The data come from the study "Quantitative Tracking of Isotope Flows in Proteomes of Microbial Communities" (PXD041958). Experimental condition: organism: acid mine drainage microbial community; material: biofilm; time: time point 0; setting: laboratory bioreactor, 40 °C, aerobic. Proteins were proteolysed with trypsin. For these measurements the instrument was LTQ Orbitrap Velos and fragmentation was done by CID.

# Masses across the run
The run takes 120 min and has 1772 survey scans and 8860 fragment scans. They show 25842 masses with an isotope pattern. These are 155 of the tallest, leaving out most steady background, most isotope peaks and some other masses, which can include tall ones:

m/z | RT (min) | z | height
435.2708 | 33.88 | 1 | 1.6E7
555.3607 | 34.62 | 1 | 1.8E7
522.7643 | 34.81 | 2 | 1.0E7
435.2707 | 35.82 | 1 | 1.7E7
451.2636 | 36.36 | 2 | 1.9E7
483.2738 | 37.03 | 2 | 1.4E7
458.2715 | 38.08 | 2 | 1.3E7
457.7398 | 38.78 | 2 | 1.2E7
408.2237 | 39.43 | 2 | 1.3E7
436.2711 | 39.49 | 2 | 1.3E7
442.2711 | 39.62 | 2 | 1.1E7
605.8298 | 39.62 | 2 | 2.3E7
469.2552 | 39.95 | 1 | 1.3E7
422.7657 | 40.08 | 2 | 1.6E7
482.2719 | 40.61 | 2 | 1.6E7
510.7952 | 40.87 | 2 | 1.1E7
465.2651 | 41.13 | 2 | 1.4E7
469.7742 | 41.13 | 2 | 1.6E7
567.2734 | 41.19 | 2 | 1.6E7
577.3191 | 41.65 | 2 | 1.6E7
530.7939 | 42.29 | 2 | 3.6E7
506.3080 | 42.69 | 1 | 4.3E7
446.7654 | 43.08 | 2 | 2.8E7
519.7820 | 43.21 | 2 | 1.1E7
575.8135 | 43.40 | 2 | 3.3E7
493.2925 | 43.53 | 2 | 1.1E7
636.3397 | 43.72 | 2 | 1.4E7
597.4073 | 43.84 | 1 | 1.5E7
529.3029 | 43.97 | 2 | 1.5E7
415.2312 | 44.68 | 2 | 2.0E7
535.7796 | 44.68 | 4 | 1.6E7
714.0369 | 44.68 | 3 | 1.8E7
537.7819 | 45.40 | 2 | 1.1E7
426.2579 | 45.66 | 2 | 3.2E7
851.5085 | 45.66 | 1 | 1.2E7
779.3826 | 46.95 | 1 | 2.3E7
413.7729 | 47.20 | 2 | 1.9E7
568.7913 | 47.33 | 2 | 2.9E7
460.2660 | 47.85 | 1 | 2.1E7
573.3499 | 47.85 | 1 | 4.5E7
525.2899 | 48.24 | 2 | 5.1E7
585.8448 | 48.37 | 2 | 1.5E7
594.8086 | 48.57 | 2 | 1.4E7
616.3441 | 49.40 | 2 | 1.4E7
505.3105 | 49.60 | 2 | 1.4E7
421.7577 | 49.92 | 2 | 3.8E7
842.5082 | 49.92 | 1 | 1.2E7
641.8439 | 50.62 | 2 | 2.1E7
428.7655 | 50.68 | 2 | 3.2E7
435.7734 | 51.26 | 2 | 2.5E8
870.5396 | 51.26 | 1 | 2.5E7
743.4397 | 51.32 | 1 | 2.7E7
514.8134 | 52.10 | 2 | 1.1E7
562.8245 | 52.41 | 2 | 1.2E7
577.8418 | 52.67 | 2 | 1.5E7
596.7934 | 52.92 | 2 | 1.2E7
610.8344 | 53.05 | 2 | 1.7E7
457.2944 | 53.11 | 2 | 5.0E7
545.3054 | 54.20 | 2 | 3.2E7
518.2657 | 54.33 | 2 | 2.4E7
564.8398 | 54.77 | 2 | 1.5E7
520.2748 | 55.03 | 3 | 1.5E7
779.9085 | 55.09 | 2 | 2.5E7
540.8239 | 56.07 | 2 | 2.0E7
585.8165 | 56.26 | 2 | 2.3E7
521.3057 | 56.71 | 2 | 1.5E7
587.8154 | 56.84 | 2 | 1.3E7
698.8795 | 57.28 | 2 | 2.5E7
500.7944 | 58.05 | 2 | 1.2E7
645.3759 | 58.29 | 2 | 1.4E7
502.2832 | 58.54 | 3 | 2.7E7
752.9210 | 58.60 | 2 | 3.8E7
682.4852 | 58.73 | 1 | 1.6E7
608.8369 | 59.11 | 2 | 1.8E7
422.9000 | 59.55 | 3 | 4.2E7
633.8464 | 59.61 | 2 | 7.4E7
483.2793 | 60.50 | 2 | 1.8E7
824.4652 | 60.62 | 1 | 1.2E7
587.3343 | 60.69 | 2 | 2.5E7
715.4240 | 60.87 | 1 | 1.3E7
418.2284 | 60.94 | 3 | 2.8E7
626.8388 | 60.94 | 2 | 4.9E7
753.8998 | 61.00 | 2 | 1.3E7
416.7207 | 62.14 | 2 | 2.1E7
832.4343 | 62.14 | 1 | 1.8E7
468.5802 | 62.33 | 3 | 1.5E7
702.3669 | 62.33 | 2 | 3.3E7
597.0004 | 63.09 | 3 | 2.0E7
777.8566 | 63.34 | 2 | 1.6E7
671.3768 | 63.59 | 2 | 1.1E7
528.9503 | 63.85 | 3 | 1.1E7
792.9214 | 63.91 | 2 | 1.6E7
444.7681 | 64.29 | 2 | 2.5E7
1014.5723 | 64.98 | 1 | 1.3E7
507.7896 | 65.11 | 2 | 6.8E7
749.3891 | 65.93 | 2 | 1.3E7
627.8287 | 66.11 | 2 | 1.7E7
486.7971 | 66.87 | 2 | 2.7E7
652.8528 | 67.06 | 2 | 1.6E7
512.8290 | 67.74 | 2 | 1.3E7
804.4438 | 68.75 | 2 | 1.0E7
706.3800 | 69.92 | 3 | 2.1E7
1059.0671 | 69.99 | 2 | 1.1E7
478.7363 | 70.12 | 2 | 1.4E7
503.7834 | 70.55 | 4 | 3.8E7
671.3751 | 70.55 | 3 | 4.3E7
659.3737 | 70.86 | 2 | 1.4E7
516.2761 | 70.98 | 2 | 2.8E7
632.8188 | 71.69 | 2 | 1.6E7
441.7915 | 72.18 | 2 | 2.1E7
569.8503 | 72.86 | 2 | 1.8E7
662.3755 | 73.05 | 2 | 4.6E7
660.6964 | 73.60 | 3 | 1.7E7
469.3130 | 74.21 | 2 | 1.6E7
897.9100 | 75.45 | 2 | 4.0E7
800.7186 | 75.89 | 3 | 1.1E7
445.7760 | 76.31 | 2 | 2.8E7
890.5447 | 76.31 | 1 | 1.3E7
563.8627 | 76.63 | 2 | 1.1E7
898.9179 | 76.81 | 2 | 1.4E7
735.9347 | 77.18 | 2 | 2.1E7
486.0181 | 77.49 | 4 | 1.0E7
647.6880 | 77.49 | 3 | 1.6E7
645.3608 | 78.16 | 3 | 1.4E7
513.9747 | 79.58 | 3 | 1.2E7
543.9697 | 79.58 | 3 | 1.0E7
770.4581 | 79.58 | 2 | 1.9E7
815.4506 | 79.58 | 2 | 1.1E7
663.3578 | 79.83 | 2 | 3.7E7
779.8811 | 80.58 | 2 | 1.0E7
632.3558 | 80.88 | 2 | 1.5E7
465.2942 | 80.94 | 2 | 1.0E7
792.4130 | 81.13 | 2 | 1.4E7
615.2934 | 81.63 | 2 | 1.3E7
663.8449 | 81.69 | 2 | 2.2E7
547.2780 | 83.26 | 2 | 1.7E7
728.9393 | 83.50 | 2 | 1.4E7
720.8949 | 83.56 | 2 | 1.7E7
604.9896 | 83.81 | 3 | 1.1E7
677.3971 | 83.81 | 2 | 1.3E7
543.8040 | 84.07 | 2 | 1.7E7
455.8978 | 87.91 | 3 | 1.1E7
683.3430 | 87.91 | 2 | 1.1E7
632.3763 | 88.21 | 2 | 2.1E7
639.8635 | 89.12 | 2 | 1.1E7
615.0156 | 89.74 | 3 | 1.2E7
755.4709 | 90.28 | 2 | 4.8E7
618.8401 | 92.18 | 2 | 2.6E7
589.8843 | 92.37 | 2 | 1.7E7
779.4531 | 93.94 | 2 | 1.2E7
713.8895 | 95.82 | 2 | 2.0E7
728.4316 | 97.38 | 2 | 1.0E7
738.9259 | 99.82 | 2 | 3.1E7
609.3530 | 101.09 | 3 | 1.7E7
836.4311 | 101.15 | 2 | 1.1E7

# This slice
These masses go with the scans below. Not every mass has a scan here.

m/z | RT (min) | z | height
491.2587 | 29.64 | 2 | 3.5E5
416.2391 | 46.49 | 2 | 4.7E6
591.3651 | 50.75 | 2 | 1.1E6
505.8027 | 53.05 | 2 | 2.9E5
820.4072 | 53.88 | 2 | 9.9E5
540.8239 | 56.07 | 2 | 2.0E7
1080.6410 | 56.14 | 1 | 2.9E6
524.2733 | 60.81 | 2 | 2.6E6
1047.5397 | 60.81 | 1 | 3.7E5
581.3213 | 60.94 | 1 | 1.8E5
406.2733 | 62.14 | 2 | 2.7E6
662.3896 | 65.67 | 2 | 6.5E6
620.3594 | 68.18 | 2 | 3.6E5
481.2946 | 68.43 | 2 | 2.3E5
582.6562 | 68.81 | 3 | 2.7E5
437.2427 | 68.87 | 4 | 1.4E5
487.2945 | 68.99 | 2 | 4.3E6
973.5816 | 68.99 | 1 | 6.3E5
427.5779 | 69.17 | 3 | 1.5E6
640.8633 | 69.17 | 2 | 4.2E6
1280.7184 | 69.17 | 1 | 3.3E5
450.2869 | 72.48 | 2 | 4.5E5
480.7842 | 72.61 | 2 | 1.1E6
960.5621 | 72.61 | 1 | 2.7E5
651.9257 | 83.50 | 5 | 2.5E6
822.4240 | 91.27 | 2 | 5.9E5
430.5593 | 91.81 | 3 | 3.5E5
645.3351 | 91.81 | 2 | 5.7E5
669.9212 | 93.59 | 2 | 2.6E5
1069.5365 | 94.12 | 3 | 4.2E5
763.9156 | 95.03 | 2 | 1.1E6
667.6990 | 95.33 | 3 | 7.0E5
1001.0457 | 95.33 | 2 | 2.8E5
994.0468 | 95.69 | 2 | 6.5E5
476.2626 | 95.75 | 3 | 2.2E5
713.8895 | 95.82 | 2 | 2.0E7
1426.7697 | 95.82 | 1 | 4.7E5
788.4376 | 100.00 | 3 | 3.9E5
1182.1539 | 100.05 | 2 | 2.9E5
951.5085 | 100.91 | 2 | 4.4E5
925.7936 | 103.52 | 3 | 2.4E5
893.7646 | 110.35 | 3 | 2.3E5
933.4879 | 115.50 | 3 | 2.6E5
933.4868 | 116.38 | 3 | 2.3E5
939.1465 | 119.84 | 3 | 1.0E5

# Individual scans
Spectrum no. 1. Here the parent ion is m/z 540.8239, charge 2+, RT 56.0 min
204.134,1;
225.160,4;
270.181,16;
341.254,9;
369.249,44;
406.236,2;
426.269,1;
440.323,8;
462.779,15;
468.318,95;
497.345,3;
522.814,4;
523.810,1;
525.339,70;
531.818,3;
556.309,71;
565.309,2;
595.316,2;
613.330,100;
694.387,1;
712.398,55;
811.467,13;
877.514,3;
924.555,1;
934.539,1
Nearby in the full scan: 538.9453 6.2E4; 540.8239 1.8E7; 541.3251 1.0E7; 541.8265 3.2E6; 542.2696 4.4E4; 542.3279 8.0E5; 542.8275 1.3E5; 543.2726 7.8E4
Peak annotations: y7 613.330; b5 468.318; y6 556.309; b6 525.339; y8 712.398; b4 369.249; b3 270.181; y10²⁺ 462.779; y9 811.467; a4 341.254; a5 440.323; b10 877.514; precursor-H2O²⁺ 531.818; a6 497.345; y9²⁺ 406.236; y7-H2O 595.316; y8-H2O 694.387; y2 204.134; y10 924.555; b11 934.539
Peptide matches:
1) GVLVVGPPGTGK | 99%

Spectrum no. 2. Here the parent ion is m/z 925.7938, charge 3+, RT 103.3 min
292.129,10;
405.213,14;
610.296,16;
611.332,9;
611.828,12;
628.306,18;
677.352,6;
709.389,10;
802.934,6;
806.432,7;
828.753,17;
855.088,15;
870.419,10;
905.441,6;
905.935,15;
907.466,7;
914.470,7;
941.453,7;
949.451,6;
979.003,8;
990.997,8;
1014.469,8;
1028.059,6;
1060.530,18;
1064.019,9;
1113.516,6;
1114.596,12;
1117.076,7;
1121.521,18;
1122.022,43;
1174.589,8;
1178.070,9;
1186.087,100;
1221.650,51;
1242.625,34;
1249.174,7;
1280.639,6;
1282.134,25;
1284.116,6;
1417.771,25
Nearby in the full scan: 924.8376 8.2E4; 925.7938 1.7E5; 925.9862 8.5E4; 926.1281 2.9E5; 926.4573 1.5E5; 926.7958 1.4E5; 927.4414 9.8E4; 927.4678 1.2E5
Peak annotations: y22²⁺ 1186.087; y23²⁺ 1242.625; y23³⁺ 828.753; b3 405.213; b2 292.129; y20²⁺ 1064.019
Peptide matches:
1) YQLPFPLLSDGDGSLCQAYGVFKEK | 60%
2) none of these | 40%

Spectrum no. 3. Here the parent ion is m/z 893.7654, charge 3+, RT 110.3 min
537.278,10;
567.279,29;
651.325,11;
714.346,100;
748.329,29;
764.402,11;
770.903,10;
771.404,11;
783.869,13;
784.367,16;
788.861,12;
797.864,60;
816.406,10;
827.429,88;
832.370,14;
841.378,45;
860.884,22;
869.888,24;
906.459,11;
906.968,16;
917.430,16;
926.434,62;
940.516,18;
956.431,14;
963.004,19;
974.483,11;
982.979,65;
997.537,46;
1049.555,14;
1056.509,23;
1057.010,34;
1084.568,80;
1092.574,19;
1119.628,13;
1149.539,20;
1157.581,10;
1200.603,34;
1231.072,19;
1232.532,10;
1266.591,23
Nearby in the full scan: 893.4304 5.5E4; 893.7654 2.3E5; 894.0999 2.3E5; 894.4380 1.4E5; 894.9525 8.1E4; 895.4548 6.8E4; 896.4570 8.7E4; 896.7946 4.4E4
Peak annotations: y6 714.346; y7 827.429; y10 1084.568; b18²⁺ 982.979; b17²⁺ 926.434; b14²⁺ 797.864; y9 997.537; b15²⁺ 841.378; y22²⁺ 1200.603; b19²⁺ iso1 1057.010; b13²⁺ 748.329; y5 567.279; b16²⁺ 869.888; b23²⁺ 1266.591; b19²⁺ 1056.509; b16-H2O²⁺ 860.884; b21²⁺ 1149.539; y17²⁺ 963.004; y20²⁺ 1092.574; b22²⁺ 1231.072; y8 940.516; b17-H2O²⁺ 917.430; y16²⁺ iso1 906.968; b15-H2O²⁺ 832.370; b14-H2O²⁺ 788.861; y16²⁺ 906.459
Peptide matches:
1) DYSESTAIDIDREVSGIIFDAYAK at M+1 | 99%

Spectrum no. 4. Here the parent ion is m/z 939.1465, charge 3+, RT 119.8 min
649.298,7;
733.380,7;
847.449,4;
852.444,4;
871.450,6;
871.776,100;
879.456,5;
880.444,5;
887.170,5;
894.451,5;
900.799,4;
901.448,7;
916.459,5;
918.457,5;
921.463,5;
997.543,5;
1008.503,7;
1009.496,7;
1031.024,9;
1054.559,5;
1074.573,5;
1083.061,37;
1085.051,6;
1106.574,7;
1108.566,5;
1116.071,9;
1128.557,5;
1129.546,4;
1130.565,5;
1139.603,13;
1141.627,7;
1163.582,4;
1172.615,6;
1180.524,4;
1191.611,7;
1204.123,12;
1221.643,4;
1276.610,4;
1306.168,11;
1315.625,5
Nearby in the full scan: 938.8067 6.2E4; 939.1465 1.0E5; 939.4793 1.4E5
Peak annotations: b20²⁺ 1083.061; y20²⁺ 1139.603; y21²⁺ 1204.123; y23²⁺ 1306.168; b6 649.298; y18²⁺ 1054.559; y14²⁺ 847.449
Peptide matches:
1) AMGFEIGDSLVEDNLLHIPLEMLEK at M+2 | 90%

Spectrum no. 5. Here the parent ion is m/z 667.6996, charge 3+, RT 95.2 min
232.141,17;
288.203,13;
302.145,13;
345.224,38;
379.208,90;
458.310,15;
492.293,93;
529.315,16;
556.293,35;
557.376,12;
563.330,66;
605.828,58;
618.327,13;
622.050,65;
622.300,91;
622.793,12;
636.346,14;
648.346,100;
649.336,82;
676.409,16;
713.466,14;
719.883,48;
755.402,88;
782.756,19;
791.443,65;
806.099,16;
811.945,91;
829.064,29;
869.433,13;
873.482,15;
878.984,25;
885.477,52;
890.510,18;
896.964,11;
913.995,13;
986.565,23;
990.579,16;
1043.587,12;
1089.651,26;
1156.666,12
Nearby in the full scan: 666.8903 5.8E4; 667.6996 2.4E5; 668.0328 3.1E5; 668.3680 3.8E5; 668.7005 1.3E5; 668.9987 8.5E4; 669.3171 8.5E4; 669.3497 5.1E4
Peak annotations: y4 492.293; b16²⁺ 811.945; y3 379.208; y5 563.330; y7 791.443; b12²⁺ 605.828; b17²⁺ 885.477; b14²⁺ 719.883; b11²⁺ 556.293; y17²⁺ 878.984; y8 890.510; y2 232.141; b5 529.315; y6 676.409; y8-NH3 873.482; b18²⁺ 913.995
Peptide matches:
1) MIGKVPEGIDAVDIALFGR | 99%

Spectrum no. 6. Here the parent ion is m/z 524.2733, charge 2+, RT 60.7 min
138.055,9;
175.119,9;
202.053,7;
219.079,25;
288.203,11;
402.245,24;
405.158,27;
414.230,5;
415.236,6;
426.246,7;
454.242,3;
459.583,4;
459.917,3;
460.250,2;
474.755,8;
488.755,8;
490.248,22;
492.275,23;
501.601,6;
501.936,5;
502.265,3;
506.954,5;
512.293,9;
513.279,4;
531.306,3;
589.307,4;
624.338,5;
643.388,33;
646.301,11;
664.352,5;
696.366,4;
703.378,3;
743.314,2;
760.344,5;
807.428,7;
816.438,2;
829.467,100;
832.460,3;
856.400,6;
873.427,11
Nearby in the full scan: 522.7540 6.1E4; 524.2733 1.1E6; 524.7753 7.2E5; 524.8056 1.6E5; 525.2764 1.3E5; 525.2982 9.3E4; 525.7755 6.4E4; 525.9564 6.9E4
Peak annotations: y6 829.467; y5 643.388; b3 405.158; b2 219.079; y3 402.245; precursor-CH4SO²⁺ 492.275; b7 873.427; b5 646.301; y2 288.203; y1 175.119; y4-H2O 512.293; y7²⁺ 488.755; y6²⁺ 415.236; b7-NH3 856.400; b6 760.344; y4-NH3 513.279; b4-CH4SO 454.242; b6-NH3 743.314
Peptide matches:
1) AM(ox)WIQNIR | 99%

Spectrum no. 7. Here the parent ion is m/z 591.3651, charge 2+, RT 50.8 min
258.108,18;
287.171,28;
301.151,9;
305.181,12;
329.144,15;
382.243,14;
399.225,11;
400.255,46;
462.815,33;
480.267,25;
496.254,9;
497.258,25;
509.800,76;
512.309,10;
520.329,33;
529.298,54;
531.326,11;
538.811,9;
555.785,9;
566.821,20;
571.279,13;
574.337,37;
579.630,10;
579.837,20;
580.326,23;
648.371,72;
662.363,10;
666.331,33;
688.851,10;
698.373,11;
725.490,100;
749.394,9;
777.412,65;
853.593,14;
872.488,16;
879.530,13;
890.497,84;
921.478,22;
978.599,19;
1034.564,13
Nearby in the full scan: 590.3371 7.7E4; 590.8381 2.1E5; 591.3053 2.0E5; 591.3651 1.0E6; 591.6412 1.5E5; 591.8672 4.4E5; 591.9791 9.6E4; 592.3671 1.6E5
Peak annotations: y7 725.490; b11-NH3²⁺ 509.800; y10²⁺ 520.329; y9²⁺ 462.815; b10 978.599; b3 258.108; b4 329.144; y8 853.593; b9 879.530; a4 301.151
Peptide matches:
1) AAN(deam)AKPVLLVGK | 99%

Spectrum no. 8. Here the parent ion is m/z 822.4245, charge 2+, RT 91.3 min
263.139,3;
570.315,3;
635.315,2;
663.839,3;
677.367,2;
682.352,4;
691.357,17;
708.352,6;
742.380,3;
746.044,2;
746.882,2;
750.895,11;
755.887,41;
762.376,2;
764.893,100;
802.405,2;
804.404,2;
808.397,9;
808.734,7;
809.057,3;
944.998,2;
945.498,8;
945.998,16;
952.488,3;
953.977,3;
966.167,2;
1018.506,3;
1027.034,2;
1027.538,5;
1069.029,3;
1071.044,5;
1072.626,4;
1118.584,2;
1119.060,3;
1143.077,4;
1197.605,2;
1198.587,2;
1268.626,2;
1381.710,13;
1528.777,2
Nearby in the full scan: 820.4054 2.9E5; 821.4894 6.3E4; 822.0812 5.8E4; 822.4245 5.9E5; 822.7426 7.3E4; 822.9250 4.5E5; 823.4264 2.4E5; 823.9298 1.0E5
Peak annotations: b15²⁺ 764.893; b15-H2O²⁺ 755.887; b14²⁺ 691.357; b14 1381.710; b14-H2O²⁺ 682.352; y2 263.139; y13²⁺ 663.839; b9 952.488; int(PETHGL) 635.315; b15 1528.777; b13 1268.626
Peptide matches:
1) FGLPETHGLSGTALFP | 90%

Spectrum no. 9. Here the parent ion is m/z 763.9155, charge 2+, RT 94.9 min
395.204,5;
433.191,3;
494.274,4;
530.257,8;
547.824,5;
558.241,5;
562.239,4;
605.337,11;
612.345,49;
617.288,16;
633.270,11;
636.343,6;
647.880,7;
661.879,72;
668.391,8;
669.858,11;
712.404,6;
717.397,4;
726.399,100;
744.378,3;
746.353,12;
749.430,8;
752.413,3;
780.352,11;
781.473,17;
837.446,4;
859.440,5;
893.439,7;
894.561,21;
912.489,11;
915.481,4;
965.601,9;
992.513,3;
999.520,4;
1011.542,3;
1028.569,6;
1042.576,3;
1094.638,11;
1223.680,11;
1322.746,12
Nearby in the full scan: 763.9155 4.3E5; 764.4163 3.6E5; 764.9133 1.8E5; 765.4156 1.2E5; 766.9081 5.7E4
Peak annotations: b13²⁺ 726.399; b12²⁺ 661.879; b11²⁺ 612.345; b8 894.561; b7 781.473; b12 1322.746; y7 746.353; b10 1094.638; b11 1223.680; y6 633.270; b9 965.601; b6 668.391; b10²⁺ 547.824; y8 859.440; y5 562.239; b13-H2O²⁺ 717.397; y4 433.191
Peptide matches:
1) MGRPLLIIAEEVEG | 99%

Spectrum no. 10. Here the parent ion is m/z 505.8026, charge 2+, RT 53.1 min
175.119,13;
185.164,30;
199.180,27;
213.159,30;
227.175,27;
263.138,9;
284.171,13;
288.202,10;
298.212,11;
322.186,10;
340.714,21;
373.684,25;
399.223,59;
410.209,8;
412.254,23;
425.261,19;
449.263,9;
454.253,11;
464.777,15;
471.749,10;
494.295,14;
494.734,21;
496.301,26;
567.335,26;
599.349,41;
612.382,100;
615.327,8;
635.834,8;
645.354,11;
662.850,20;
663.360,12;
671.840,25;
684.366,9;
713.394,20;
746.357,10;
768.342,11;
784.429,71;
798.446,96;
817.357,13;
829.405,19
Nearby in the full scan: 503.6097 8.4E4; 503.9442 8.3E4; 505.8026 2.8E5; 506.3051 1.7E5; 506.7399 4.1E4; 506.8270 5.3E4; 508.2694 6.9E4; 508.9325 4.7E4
Peak annotations: y7 784.429; y5 599.349; a2 199.180; b2 227.175; b4 412.254; y6 713.394; y1 175.119; b3 298.212; y8²⁺ 449.263
Peptide matches:
1) LLANPVVER | 99%

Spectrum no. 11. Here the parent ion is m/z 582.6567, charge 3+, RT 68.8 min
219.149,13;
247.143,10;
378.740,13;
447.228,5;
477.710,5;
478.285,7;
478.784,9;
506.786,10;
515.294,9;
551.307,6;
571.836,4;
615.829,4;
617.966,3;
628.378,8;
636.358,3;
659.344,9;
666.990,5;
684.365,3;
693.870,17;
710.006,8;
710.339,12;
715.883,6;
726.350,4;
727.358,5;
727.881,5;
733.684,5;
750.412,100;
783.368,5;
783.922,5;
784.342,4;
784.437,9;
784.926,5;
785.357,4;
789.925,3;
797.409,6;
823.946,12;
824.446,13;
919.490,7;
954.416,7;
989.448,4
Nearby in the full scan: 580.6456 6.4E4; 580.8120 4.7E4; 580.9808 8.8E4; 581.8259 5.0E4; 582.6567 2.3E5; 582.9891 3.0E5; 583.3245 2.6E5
Peak annotations: y13²⁺ 750.412; y12²⁺ 693.870; y14²⁺ iso1 824.446; a2 219.149; y14²⁺ 823.946; b2 247.143; b13-NH3²⁺ 727.881; y10²⁺ 571.836; y11²⁺ 636.358
Peptide matches:
1) VFLDEVVAEANRKQK | 90%

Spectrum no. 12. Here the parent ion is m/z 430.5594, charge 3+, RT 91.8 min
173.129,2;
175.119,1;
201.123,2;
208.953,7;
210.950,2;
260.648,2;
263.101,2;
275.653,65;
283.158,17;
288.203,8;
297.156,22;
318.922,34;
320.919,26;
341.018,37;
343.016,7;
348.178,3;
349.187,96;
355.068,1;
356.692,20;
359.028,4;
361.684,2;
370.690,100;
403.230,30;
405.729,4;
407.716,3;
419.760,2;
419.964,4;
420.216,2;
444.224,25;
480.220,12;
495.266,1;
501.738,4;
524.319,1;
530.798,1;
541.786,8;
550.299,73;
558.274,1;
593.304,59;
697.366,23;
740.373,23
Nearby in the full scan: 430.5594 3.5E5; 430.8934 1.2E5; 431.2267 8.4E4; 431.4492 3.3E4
Peak annotations: b7²⁺ 370.690; y5²⁺ 349.187; y4 550.299; y4²⁺ 275.653; b6 593.304; y3 403.230; b8²⁺ 444.224; y5 697.366; b7 740.373; b6²⁺ 297.156; b5 480.220; y2 288.203; y6²⁺ 405.729; b9²⁺ 501.738; b7-H2O²⁺ 361.684; int(FD) 263.101; y1 175.119; b10²⁺ 558.274
Peptide matches:
1) DHGGLLFFDLR | 99%

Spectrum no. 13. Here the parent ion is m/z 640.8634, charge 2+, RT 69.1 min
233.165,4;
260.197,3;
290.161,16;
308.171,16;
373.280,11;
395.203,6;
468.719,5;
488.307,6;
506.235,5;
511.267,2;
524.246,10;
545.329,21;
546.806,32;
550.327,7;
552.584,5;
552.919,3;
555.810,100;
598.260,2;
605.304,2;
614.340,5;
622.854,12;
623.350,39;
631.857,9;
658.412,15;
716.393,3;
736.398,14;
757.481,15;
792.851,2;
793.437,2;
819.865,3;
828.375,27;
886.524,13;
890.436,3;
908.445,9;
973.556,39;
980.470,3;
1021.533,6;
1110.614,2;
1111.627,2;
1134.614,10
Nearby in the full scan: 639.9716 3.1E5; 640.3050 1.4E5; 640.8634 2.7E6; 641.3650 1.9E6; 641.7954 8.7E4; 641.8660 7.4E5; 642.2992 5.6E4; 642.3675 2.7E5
Peak annotations: y10²⁺ 555.810; y9 973.556; y10-H2O²⁺ 546.806; y5 545.329; b3-H2O 290.161; b3 308.171; y6 658.412; y7 757.481; b7 736.398; y8 886.524; y3 373.280; b5 524.246; b11 1134.614; b9 908.445; precursor-H2O²⁺ 631.857; b10 1021.533; b4 395.203; y4 488.307; b5-H2O 506.235; b9-H2O 890.436; y2 260.197; b10²⁺ 511.267; b6-H2O 605.304; y10 iso1 1111.627; y10 1110.614
Peptide matches:
1) GIHSEVIGDLIK | 99%

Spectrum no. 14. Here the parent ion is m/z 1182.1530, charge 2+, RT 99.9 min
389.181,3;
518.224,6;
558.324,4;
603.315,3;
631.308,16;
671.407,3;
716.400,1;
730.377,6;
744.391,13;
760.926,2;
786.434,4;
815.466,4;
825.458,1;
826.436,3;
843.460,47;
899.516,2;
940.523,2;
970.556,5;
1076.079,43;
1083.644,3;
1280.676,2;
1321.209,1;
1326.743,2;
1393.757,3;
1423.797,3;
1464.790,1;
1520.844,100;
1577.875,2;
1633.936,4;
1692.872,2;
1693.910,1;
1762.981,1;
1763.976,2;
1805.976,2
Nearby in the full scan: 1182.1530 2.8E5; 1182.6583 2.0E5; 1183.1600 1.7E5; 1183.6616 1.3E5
Peak annotations: y15 1520.844; b7 843.460; y20²⁺ 1076.079; int(PYQEI) 631.308; int(PYQE) 518.224; b6 730.377; y10 970.556; a7 815.466; y8 786.434; y16 1633.936; y6 558.324; y14 1423.797; int(PYQ) 389.181; y11 1083.644; b12 1393.757; b7-NH3 826.436; y7 671.407; b16 1805.976; b14 1577.875; y15²⁺ 760.926; b11 1280.676; y13 1326.743; b15 1692.872; b8 940.523; y17 iso1 1763.976; y9 899.516; b13 1464.790; b7-H2O 825.458; y17 1762.981
Peptide matches:
1) IVPYQEIPPGWIALDIGPASVK | 99%

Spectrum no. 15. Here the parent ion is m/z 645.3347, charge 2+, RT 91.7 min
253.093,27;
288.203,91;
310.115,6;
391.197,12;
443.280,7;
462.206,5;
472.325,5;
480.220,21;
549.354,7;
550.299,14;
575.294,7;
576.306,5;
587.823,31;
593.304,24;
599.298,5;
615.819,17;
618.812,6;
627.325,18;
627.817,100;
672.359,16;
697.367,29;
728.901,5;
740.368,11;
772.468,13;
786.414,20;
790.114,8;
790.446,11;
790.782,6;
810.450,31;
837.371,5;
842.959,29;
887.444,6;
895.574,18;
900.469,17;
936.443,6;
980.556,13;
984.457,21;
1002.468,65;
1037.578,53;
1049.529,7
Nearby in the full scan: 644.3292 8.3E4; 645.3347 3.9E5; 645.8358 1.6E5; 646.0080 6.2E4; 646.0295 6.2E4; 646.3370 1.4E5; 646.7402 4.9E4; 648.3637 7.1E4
The same neutral mass as scan 12, in a different charge state and at about the same time. Recurring here: that scan's b5, b6, b7, y2, y4 and y5.
Peak annotations: y2 288.203; b9 1002.468; y9 1037.578; y6 810.450; y10²⁺ 587.823; y5 697.367; b2 253.093; b6 593.304; b9-H2O 984.457; b5 480.220; y4 550.299; y8 980.556; b7 740.368; b6-H2O 575.294; b3 310.115; b8 887.444; b5-H2O 462.206
Peptide matches:
1) DHGGLLFFDLR | 99%

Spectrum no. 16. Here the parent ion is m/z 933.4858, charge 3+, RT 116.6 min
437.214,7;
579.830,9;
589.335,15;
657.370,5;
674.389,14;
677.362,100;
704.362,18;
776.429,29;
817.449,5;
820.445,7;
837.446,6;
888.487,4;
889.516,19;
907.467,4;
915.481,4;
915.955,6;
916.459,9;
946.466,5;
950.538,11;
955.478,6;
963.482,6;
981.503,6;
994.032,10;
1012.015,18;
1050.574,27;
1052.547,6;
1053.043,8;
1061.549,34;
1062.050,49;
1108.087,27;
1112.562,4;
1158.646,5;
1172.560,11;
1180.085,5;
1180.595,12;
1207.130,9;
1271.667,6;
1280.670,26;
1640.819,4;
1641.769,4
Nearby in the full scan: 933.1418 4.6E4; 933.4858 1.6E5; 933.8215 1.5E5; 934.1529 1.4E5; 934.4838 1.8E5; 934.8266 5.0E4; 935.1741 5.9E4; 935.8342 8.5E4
Peak annotations: y5 677.362; y6 776.429; y7 889.516; b6 674.389; b8 950.538; y16-NH3²⁺ 916.459; y10²⁺ 579.830; y17²⁺ 981.503; y16-H2O²⁺ 915.955; b7 837.446; y10 1158.646; b6-NH3 657.370; y19²⁺ 1112.562; b14 1640.819
Peptide matches:
1) LFNSLVYISM(ox)NIDNPTALVPYLER | 90%

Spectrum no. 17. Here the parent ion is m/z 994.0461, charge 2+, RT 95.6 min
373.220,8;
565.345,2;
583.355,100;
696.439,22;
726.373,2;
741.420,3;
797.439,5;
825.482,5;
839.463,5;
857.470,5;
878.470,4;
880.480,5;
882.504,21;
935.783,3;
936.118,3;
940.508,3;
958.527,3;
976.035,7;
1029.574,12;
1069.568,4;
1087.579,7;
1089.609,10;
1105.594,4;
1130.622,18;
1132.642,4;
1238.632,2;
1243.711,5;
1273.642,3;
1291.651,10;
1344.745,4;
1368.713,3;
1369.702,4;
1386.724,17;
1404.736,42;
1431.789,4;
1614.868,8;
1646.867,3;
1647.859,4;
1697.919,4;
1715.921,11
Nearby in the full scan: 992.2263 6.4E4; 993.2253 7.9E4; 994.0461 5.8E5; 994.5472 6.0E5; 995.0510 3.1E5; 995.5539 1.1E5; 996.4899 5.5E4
Peak annotations: y5 583.355; b14 1404.736; y6 696.439; y8 882.504; y10 1130.622; b14-H2O 1386.724; y9 1029.574; b17 1715.921; b13 1291.651; b16 1614.868; y3 373.220; b11-H2O 1087.579; y7 825.482; y11 1243.711; b9-H2O 839.463; b9 857.470; y17²⁺ 880.480; b11 1105.594; y12 1344.745; y16 iso1 1647.859; y13 1431.789; b17-H2O 1697.919; b10 958.527; y16 1646.867; b10-H2O 940.508; b13-H2O 1273.642; y5-H2O 565.345; b8-H2O 726.373
Peptide matches:
1) NLLGGTSTLTFGELPLTPR | 99%

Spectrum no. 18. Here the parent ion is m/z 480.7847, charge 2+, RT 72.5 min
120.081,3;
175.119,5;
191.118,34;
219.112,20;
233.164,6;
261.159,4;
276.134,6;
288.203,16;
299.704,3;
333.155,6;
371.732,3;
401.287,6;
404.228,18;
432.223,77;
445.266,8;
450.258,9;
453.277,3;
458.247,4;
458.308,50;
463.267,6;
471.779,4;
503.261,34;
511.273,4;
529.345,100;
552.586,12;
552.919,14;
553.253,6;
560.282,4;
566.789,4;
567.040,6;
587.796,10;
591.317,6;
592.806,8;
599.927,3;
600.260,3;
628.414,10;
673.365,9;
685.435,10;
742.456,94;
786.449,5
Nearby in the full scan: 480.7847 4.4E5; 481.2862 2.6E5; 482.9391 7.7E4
Peak annotations: y5 529.345; y8 742.456; b5 432.223; y4 458.308; b6 503.261; a2 191.118; b2 219.112; a5 404.228; y2 288.203; y6 628.414; y7 685.435; b8 673.365; y9²⁺ 445.266; y3 401.287; b3 276.134; b4 333.155; b9 786.449; y1 175.119; precursor-H2O²⁺ 471.779; b7 560.282; y8²⁺ 371.732; immonium F 120.081
Peptide matches:
1) AFGGVAGILR | 99%

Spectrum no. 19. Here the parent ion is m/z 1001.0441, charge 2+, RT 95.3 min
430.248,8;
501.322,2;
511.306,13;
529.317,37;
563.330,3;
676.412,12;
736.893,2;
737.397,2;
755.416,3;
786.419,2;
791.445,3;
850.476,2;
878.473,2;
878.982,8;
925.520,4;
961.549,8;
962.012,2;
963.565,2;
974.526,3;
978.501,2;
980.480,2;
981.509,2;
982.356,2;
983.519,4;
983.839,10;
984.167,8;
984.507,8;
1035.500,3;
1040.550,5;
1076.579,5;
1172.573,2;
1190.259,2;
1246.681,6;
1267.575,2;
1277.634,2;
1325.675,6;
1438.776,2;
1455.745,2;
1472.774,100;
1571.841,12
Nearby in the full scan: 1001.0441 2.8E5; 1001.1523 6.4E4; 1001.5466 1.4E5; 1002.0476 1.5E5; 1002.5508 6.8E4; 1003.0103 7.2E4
The same neutral mass as scan 5, in a different charge state and at about the same time. The peaks in common include that scan's b5, y5, y6, y7 and y17²⁺.
Peak annotations: y14 1472.774; b5 529.317; b5-H2O 511.306; y15 1571.841; y6 676.412; y17²⁺ 878.982; b4 430.248; y9 961.549; y12 1246.681; b13 1325.675; b10 1040.550; y10 1076.579; b9 925.520; y7 791.445; b7 755.416; y5 563.330; y16²⁺ 850.476; b7-H2O 737.397; y14²⁺ 736.893; y15²⁺ 786.419; y14-NH3 1455.745; b14 1438.776; a5 501.322
Peptide matches:
1) MIGKVPEGIDAVDIALFGR | 99%

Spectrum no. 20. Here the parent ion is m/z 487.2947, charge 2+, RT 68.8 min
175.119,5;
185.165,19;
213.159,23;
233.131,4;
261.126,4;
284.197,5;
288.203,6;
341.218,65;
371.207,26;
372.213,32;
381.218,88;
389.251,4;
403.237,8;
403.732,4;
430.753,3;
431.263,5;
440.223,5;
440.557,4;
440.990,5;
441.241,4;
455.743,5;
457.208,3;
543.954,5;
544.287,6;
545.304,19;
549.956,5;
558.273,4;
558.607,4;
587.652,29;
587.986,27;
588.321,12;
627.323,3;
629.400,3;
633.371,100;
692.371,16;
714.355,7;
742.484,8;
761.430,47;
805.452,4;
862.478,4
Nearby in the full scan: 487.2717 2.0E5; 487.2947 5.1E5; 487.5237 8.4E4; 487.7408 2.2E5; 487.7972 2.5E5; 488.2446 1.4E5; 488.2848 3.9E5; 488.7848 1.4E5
Peak annotations: y5 633.371; y6²⁺ 381.218; b3 341.218; y6 761.430; y6-H2O²⁺ 372.213; b2 213.159; a2 185.165; y2 288.203; y1 175.119; y3 389.251; y7²⁺ 430.753
Peptide matches:
1) LVQPFTLR | 99%

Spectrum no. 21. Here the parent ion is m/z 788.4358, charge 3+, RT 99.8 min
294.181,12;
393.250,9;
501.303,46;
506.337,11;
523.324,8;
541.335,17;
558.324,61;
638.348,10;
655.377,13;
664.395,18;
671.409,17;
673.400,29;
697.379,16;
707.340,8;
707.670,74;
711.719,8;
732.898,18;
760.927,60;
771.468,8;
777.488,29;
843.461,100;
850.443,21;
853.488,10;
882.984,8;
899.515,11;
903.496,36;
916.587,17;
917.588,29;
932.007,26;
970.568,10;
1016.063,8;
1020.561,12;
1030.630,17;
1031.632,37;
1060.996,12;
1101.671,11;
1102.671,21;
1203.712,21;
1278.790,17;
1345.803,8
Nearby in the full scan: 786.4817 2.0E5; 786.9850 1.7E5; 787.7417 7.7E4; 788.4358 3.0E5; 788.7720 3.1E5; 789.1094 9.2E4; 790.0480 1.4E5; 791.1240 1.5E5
Same neutral mass as scan 14, in a different charge state and at about the same time. Shared peaks include that scan's b7, y6, y7, y9 and y15²⁺.
Peak annotations: b7 843.461; y6 558.324; y15²⁺ 760.927; y5 501.303; y7 671.409; y9 899.515
Peptide matches:
1) IVPYQEIPPGWIALDIGPASVK | 90%

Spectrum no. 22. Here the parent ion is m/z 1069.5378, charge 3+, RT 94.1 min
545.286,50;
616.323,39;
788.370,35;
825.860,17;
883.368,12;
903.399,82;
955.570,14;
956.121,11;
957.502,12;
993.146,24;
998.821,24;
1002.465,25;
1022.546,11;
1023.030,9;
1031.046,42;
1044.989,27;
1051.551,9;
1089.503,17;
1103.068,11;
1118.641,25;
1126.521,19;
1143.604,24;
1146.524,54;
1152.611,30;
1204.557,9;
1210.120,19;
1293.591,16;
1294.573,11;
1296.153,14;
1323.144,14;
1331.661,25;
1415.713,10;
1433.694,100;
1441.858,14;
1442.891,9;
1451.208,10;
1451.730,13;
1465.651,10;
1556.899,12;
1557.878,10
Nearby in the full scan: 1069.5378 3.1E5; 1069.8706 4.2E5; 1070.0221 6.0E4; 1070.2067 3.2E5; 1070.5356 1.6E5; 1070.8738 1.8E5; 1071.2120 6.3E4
Peak annotations: y27²⁺ 1433.694; y9 903.399; y12 1146.524; y5 545.286; b18²⁺ 1031.046; y6 616.323; y8 788.370; b21²⁺ 1152.611; y21²⁺ 1044.989; b25²⁺ 1331.661; y10 1002.465; b9 1118.641; b21-H2O²⁺ 1143.604; y28³⁺ 998.821; y22²⁺ 1126.521; b22²⁺ 1210.120; y11 1089.503; y17²⁺ 825.860; y13 1293.591; b12 1441.858; b24²⁺ 1296.153; b8 955.570; b25-NH3²⁺ 1323.144; b13 1556.899; b17²⁺ 957.502; y18²⁺ 883.368; b20²⁺ 1103.068; b18-NH3²⁺ 1022.546; b28²⁺ 1451.208; y15 1465.651; b27²⁺ 1415.713; y23²⁺ 1204.557
Peptide matches:
1) LVQPFTLRYPLIDGQGN(deam)FGSVDGDAPAAMR | 50%
2) LVQPFTLRYPLIDGQ(deam)GNFGSVDGDAPAAMR | 45%
Same sequence; the site is what is uncertain.

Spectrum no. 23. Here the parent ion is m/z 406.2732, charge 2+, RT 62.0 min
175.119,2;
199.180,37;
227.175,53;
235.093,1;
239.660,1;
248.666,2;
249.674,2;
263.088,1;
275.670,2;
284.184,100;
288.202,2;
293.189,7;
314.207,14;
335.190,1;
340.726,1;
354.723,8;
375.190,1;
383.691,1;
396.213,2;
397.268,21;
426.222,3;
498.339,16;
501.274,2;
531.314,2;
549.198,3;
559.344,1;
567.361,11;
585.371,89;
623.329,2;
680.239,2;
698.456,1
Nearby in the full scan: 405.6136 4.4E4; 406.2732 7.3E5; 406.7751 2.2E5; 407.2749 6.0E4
Peak annotations: no ion series assigned
Peptide matches: not identified

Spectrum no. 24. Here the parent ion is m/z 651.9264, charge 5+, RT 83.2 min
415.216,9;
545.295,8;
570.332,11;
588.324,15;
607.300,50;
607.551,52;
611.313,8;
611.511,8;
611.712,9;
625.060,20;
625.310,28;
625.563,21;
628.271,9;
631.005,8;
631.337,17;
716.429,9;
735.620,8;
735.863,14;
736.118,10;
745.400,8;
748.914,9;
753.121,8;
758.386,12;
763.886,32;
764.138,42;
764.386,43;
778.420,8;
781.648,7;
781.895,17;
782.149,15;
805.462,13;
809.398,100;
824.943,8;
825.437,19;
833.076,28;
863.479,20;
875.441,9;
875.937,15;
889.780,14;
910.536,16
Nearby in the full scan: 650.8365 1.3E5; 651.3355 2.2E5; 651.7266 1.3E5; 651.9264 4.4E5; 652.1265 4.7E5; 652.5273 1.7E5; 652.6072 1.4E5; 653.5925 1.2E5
Peak annotations: no ion series assigned
Peptide matches: no confident match

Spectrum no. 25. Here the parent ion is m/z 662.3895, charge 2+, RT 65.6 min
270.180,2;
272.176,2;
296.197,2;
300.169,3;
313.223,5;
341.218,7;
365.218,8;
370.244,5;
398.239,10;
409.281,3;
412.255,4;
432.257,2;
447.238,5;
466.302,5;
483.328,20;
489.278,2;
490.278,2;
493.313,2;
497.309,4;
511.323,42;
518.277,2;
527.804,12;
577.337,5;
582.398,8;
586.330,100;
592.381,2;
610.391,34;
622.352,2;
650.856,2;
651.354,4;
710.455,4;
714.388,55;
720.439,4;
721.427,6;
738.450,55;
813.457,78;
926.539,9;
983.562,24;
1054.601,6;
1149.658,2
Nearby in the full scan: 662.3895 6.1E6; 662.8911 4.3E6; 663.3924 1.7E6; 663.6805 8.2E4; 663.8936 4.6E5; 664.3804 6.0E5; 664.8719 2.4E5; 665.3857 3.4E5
Peak annotations: y6 586.330; y8 813.457; b8 738.450; y7 714.388; b6 511.323; b7 610.391; y10 983.562; a6 483.328; y11²⁺ 527.804; b5 398.239; y9 926.539; a7 582.398; b4 341.218; y11 1054.601; b8-NH3 721.427; a5 370.244; y12²⁺ 577.337; a4 313.223; b8-H2O 720.439; a8 710.455; y4 432.257; b6-H2O 493.313; b3 270.180; y5 489.278; b7-H2O 592.381; b13 1149.658
Peptide matches:
1) LGVAGIVQPGGSIR | 99%

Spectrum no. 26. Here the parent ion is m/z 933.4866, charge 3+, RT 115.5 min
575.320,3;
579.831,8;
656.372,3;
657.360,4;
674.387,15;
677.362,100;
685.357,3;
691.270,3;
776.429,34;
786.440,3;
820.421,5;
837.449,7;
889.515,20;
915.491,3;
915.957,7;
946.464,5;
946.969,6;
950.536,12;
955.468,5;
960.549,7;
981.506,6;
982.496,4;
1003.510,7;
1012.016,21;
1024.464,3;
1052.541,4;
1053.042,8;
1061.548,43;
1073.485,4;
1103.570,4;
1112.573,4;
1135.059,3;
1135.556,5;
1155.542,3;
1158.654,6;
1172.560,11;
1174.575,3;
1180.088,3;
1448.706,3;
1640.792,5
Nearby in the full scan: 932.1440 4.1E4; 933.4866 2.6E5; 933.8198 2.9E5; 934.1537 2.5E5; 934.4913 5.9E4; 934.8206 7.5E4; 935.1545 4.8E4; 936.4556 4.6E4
The same precursor as scan 16. The peaks in common include that scan's b14, y5, y6, y7, y10, y10²⁺, y17²⁺ and y19²⁺.
Peak annotations: y5 677.362; y6 776.429; y7 889.515; b6 674.387; b8 950.536; y10²⁺ 579.831; y16-H2O²⁺ 915.957; b7 837.449; y8 960.549; y10 1158.654; y17²⁺ 981.506; b14 1640.792; b7-NH3 820.421; y19²⁺ 1112.573; b6-NH3 657.360; y19-H2O²⁺ 1103.570; b6-H2O 656.372; y12-H2O²⁺ 685.357; b5 575.320
Peptide matches:
1) LFNSLVYISM(ox)NIDNPTALVPYLER | 90%

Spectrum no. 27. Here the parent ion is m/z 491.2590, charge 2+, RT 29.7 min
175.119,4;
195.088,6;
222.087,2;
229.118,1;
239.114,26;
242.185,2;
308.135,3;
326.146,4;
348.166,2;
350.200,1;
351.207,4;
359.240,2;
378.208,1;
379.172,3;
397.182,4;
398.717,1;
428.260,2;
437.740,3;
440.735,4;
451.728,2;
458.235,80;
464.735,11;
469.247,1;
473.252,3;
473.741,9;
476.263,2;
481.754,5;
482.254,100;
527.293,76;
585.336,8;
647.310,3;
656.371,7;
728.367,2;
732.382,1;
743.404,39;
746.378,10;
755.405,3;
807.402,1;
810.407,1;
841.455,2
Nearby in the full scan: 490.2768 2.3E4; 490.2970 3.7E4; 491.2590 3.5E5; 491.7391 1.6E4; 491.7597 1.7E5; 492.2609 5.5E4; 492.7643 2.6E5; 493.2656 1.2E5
Peak annotations: precursor-H2O²⁺ 482.254; y7 743.404; b2 239.114; y5 585.336; y6 656.371; b4 397.182; y1 175.119; b3 326.146; y8²⁺ 440.735; b3-H2O 308.135; b4-H2O 379.172; y3 359.240; b8 807.402
Peptide matches:
1) THSAPEAIR | 99%

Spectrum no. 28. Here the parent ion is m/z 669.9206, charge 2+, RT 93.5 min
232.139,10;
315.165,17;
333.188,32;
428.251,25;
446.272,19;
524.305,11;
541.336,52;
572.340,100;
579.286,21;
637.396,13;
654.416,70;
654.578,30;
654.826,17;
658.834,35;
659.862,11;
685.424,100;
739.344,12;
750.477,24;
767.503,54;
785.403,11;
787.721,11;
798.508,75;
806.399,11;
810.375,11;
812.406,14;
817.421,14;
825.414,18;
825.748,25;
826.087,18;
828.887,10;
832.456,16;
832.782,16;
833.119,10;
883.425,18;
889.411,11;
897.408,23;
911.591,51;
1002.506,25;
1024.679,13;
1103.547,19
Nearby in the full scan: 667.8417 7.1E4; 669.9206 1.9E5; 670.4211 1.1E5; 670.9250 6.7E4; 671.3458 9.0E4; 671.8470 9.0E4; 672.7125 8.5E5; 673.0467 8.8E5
Peak annotations: y7 685.424; y6 572.340; y8 798.508; b6 654.416; b7 767.503; b5 541.336; y9 911.591; b4 428.251; b7-NH3 750.477; b3 315.165; y10 1024.679; b6-NH3 637.396; b5-NH3 524.305
Peptide matches:
1) SNLLLILPTGLGK | 90%

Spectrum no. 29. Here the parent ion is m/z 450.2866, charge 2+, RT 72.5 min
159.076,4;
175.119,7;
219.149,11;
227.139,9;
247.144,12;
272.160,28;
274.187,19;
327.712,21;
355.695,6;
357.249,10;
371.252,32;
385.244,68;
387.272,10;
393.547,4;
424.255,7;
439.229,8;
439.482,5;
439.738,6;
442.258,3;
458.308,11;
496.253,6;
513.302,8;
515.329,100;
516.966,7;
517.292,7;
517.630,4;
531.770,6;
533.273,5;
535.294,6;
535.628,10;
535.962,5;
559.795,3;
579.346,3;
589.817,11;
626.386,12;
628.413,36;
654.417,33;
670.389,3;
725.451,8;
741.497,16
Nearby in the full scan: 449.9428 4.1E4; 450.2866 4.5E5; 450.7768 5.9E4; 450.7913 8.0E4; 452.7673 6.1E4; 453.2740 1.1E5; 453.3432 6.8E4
Peak annotations: y5 515.329; b4 385.244; y6 628.413; y7²⁺ 371.252; b3 272.160; y2 274.187; y7 741.497; b7 626.386; y4 458.308; a4 357.249; y3 387.272; b8 725.451; b6 513.302; y1 175.119; b5-H2O 424.255; b2 159.076
Peptide matches:
1) SALLGALVR | 99%

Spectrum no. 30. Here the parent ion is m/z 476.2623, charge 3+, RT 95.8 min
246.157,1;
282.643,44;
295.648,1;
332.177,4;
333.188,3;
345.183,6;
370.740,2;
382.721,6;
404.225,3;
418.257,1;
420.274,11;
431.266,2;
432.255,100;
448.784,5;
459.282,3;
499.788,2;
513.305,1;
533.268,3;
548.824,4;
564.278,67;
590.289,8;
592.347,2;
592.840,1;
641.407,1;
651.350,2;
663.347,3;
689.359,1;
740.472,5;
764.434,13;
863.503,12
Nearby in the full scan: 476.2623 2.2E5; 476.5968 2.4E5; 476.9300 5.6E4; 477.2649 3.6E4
Peak annotations: y4 564.278; y4²⁺ 282.643; b7 764.434; b8 863.503; y5²⁺ 332.177; y5 663.347; b6 651.350
Peptide matches:
1) LGGLFYLVPEYR | 90%

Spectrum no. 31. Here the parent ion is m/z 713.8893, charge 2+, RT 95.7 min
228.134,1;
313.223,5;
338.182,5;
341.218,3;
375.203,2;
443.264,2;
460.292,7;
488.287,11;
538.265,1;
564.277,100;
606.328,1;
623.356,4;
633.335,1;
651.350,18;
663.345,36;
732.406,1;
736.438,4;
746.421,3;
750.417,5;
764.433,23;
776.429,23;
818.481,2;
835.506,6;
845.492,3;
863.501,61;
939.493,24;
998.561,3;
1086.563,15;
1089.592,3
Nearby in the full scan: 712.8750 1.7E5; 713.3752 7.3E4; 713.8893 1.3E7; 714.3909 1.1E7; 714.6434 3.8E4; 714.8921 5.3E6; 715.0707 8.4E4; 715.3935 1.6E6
The same neutral mass as scan 30, at another charge and at about the same time. The peaks in common include scan 30's b6, b7, b8, y4 and y5.
Peak annotations: y4 564.277; b8 863.501; y5 663.345; y7 939.493; y6 776.429; b7 764.433; b6 651.350; y8 1086.563; b5 488.287; a5 460.292; a8 835.506; a4 313.223; y2 338.182; a7 736.438; a6 623.356; b4 341.218; b8-H2O 845.492; b10 1089.592; b7-H2O 746.421; int(GGLF) 375.203; b6-H2O 633.335; b3 228.134
Peptide matches:
1) LGGLFYLVPEYR | 99%

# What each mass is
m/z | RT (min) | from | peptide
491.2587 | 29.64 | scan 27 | THSAPEAIR
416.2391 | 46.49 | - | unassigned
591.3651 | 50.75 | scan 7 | AAN(deam)AKPVLLVGK
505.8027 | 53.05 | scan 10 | LLANPVVER
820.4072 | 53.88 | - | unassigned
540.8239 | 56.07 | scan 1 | GVLVVGPPGTGK
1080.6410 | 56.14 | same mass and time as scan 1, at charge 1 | GVLVVGPPGTGK
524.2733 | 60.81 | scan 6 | AM(ox)WIQNIR
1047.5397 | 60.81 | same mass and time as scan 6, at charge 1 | AM(ox)WIQNIR
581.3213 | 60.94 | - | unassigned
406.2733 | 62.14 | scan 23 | unassigned
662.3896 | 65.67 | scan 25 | LGVAGIVQPGGSIR
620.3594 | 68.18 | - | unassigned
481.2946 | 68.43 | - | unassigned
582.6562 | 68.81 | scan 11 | VFLDEVVAEANRKQK
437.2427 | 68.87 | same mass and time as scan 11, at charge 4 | VFLDEVVAEANRKQK
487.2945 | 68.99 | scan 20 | LVQPFTLR
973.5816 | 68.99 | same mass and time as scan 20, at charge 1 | LVQPFTLR
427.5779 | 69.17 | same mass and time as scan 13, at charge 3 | GIHSEVIGDLIK
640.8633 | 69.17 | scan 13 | GIHSEVIGDLIK
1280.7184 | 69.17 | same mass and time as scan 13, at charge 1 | GIHSEVIGDLIK
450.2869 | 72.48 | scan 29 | SALLGALVR
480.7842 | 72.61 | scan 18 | AFGGVAGILR
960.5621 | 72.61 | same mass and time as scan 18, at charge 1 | AFGGVAGILR
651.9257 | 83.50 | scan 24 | unassigned
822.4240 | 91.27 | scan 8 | FGLPETHGLSGTALFP
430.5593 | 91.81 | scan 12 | DHGGLLFFDLR
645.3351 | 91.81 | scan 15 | DHGGLLFFDLR
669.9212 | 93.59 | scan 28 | SNLLLILPTGLGK
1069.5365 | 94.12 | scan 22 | LVQPFTLRYPLIDGQGN(deam)FGSVDGDAPAAMR (site uncertain)
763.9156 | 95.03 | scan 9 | MGRPLLIIAEEVEG
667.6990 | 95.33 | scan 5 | MIGKVPEGIDAVDIALFGR
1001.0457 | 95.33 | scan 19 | MIGKVPEGIDAVDIALFGR
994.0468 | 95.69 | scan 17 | NLLGGTSTLTFGELPLTPR
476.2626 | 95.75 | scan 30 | LGGLFYLVPEYR
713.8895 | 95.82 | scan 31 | LGGLFYLVPEYR
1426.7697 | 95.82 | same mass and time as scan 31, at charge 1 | LGGLFYLVPEYR
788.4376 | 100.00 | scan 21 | IVPYQEIPPGWIALDIGPASVK
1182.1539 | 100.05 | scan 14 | IVPYQEIPPGWIALDIGPASVK
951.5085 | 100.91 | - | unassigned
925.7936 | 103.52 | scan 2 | YQLPFPLLSDGDGSLCQAYGVFKEK (uncertain)
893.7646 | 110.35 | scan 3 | DYSESTAIDIDREVSGIIFDAYAK at M+1
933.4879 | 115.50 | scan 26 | LFNSLVYISM(ox)NIDNPTALVPYLER
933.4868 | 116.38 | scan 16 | LFNSLVYISM(ox)NIDNPTALVPYLER
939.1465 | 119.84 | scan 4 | AMGFEIGDSLVEDNLLHIPLEMLEK at M+2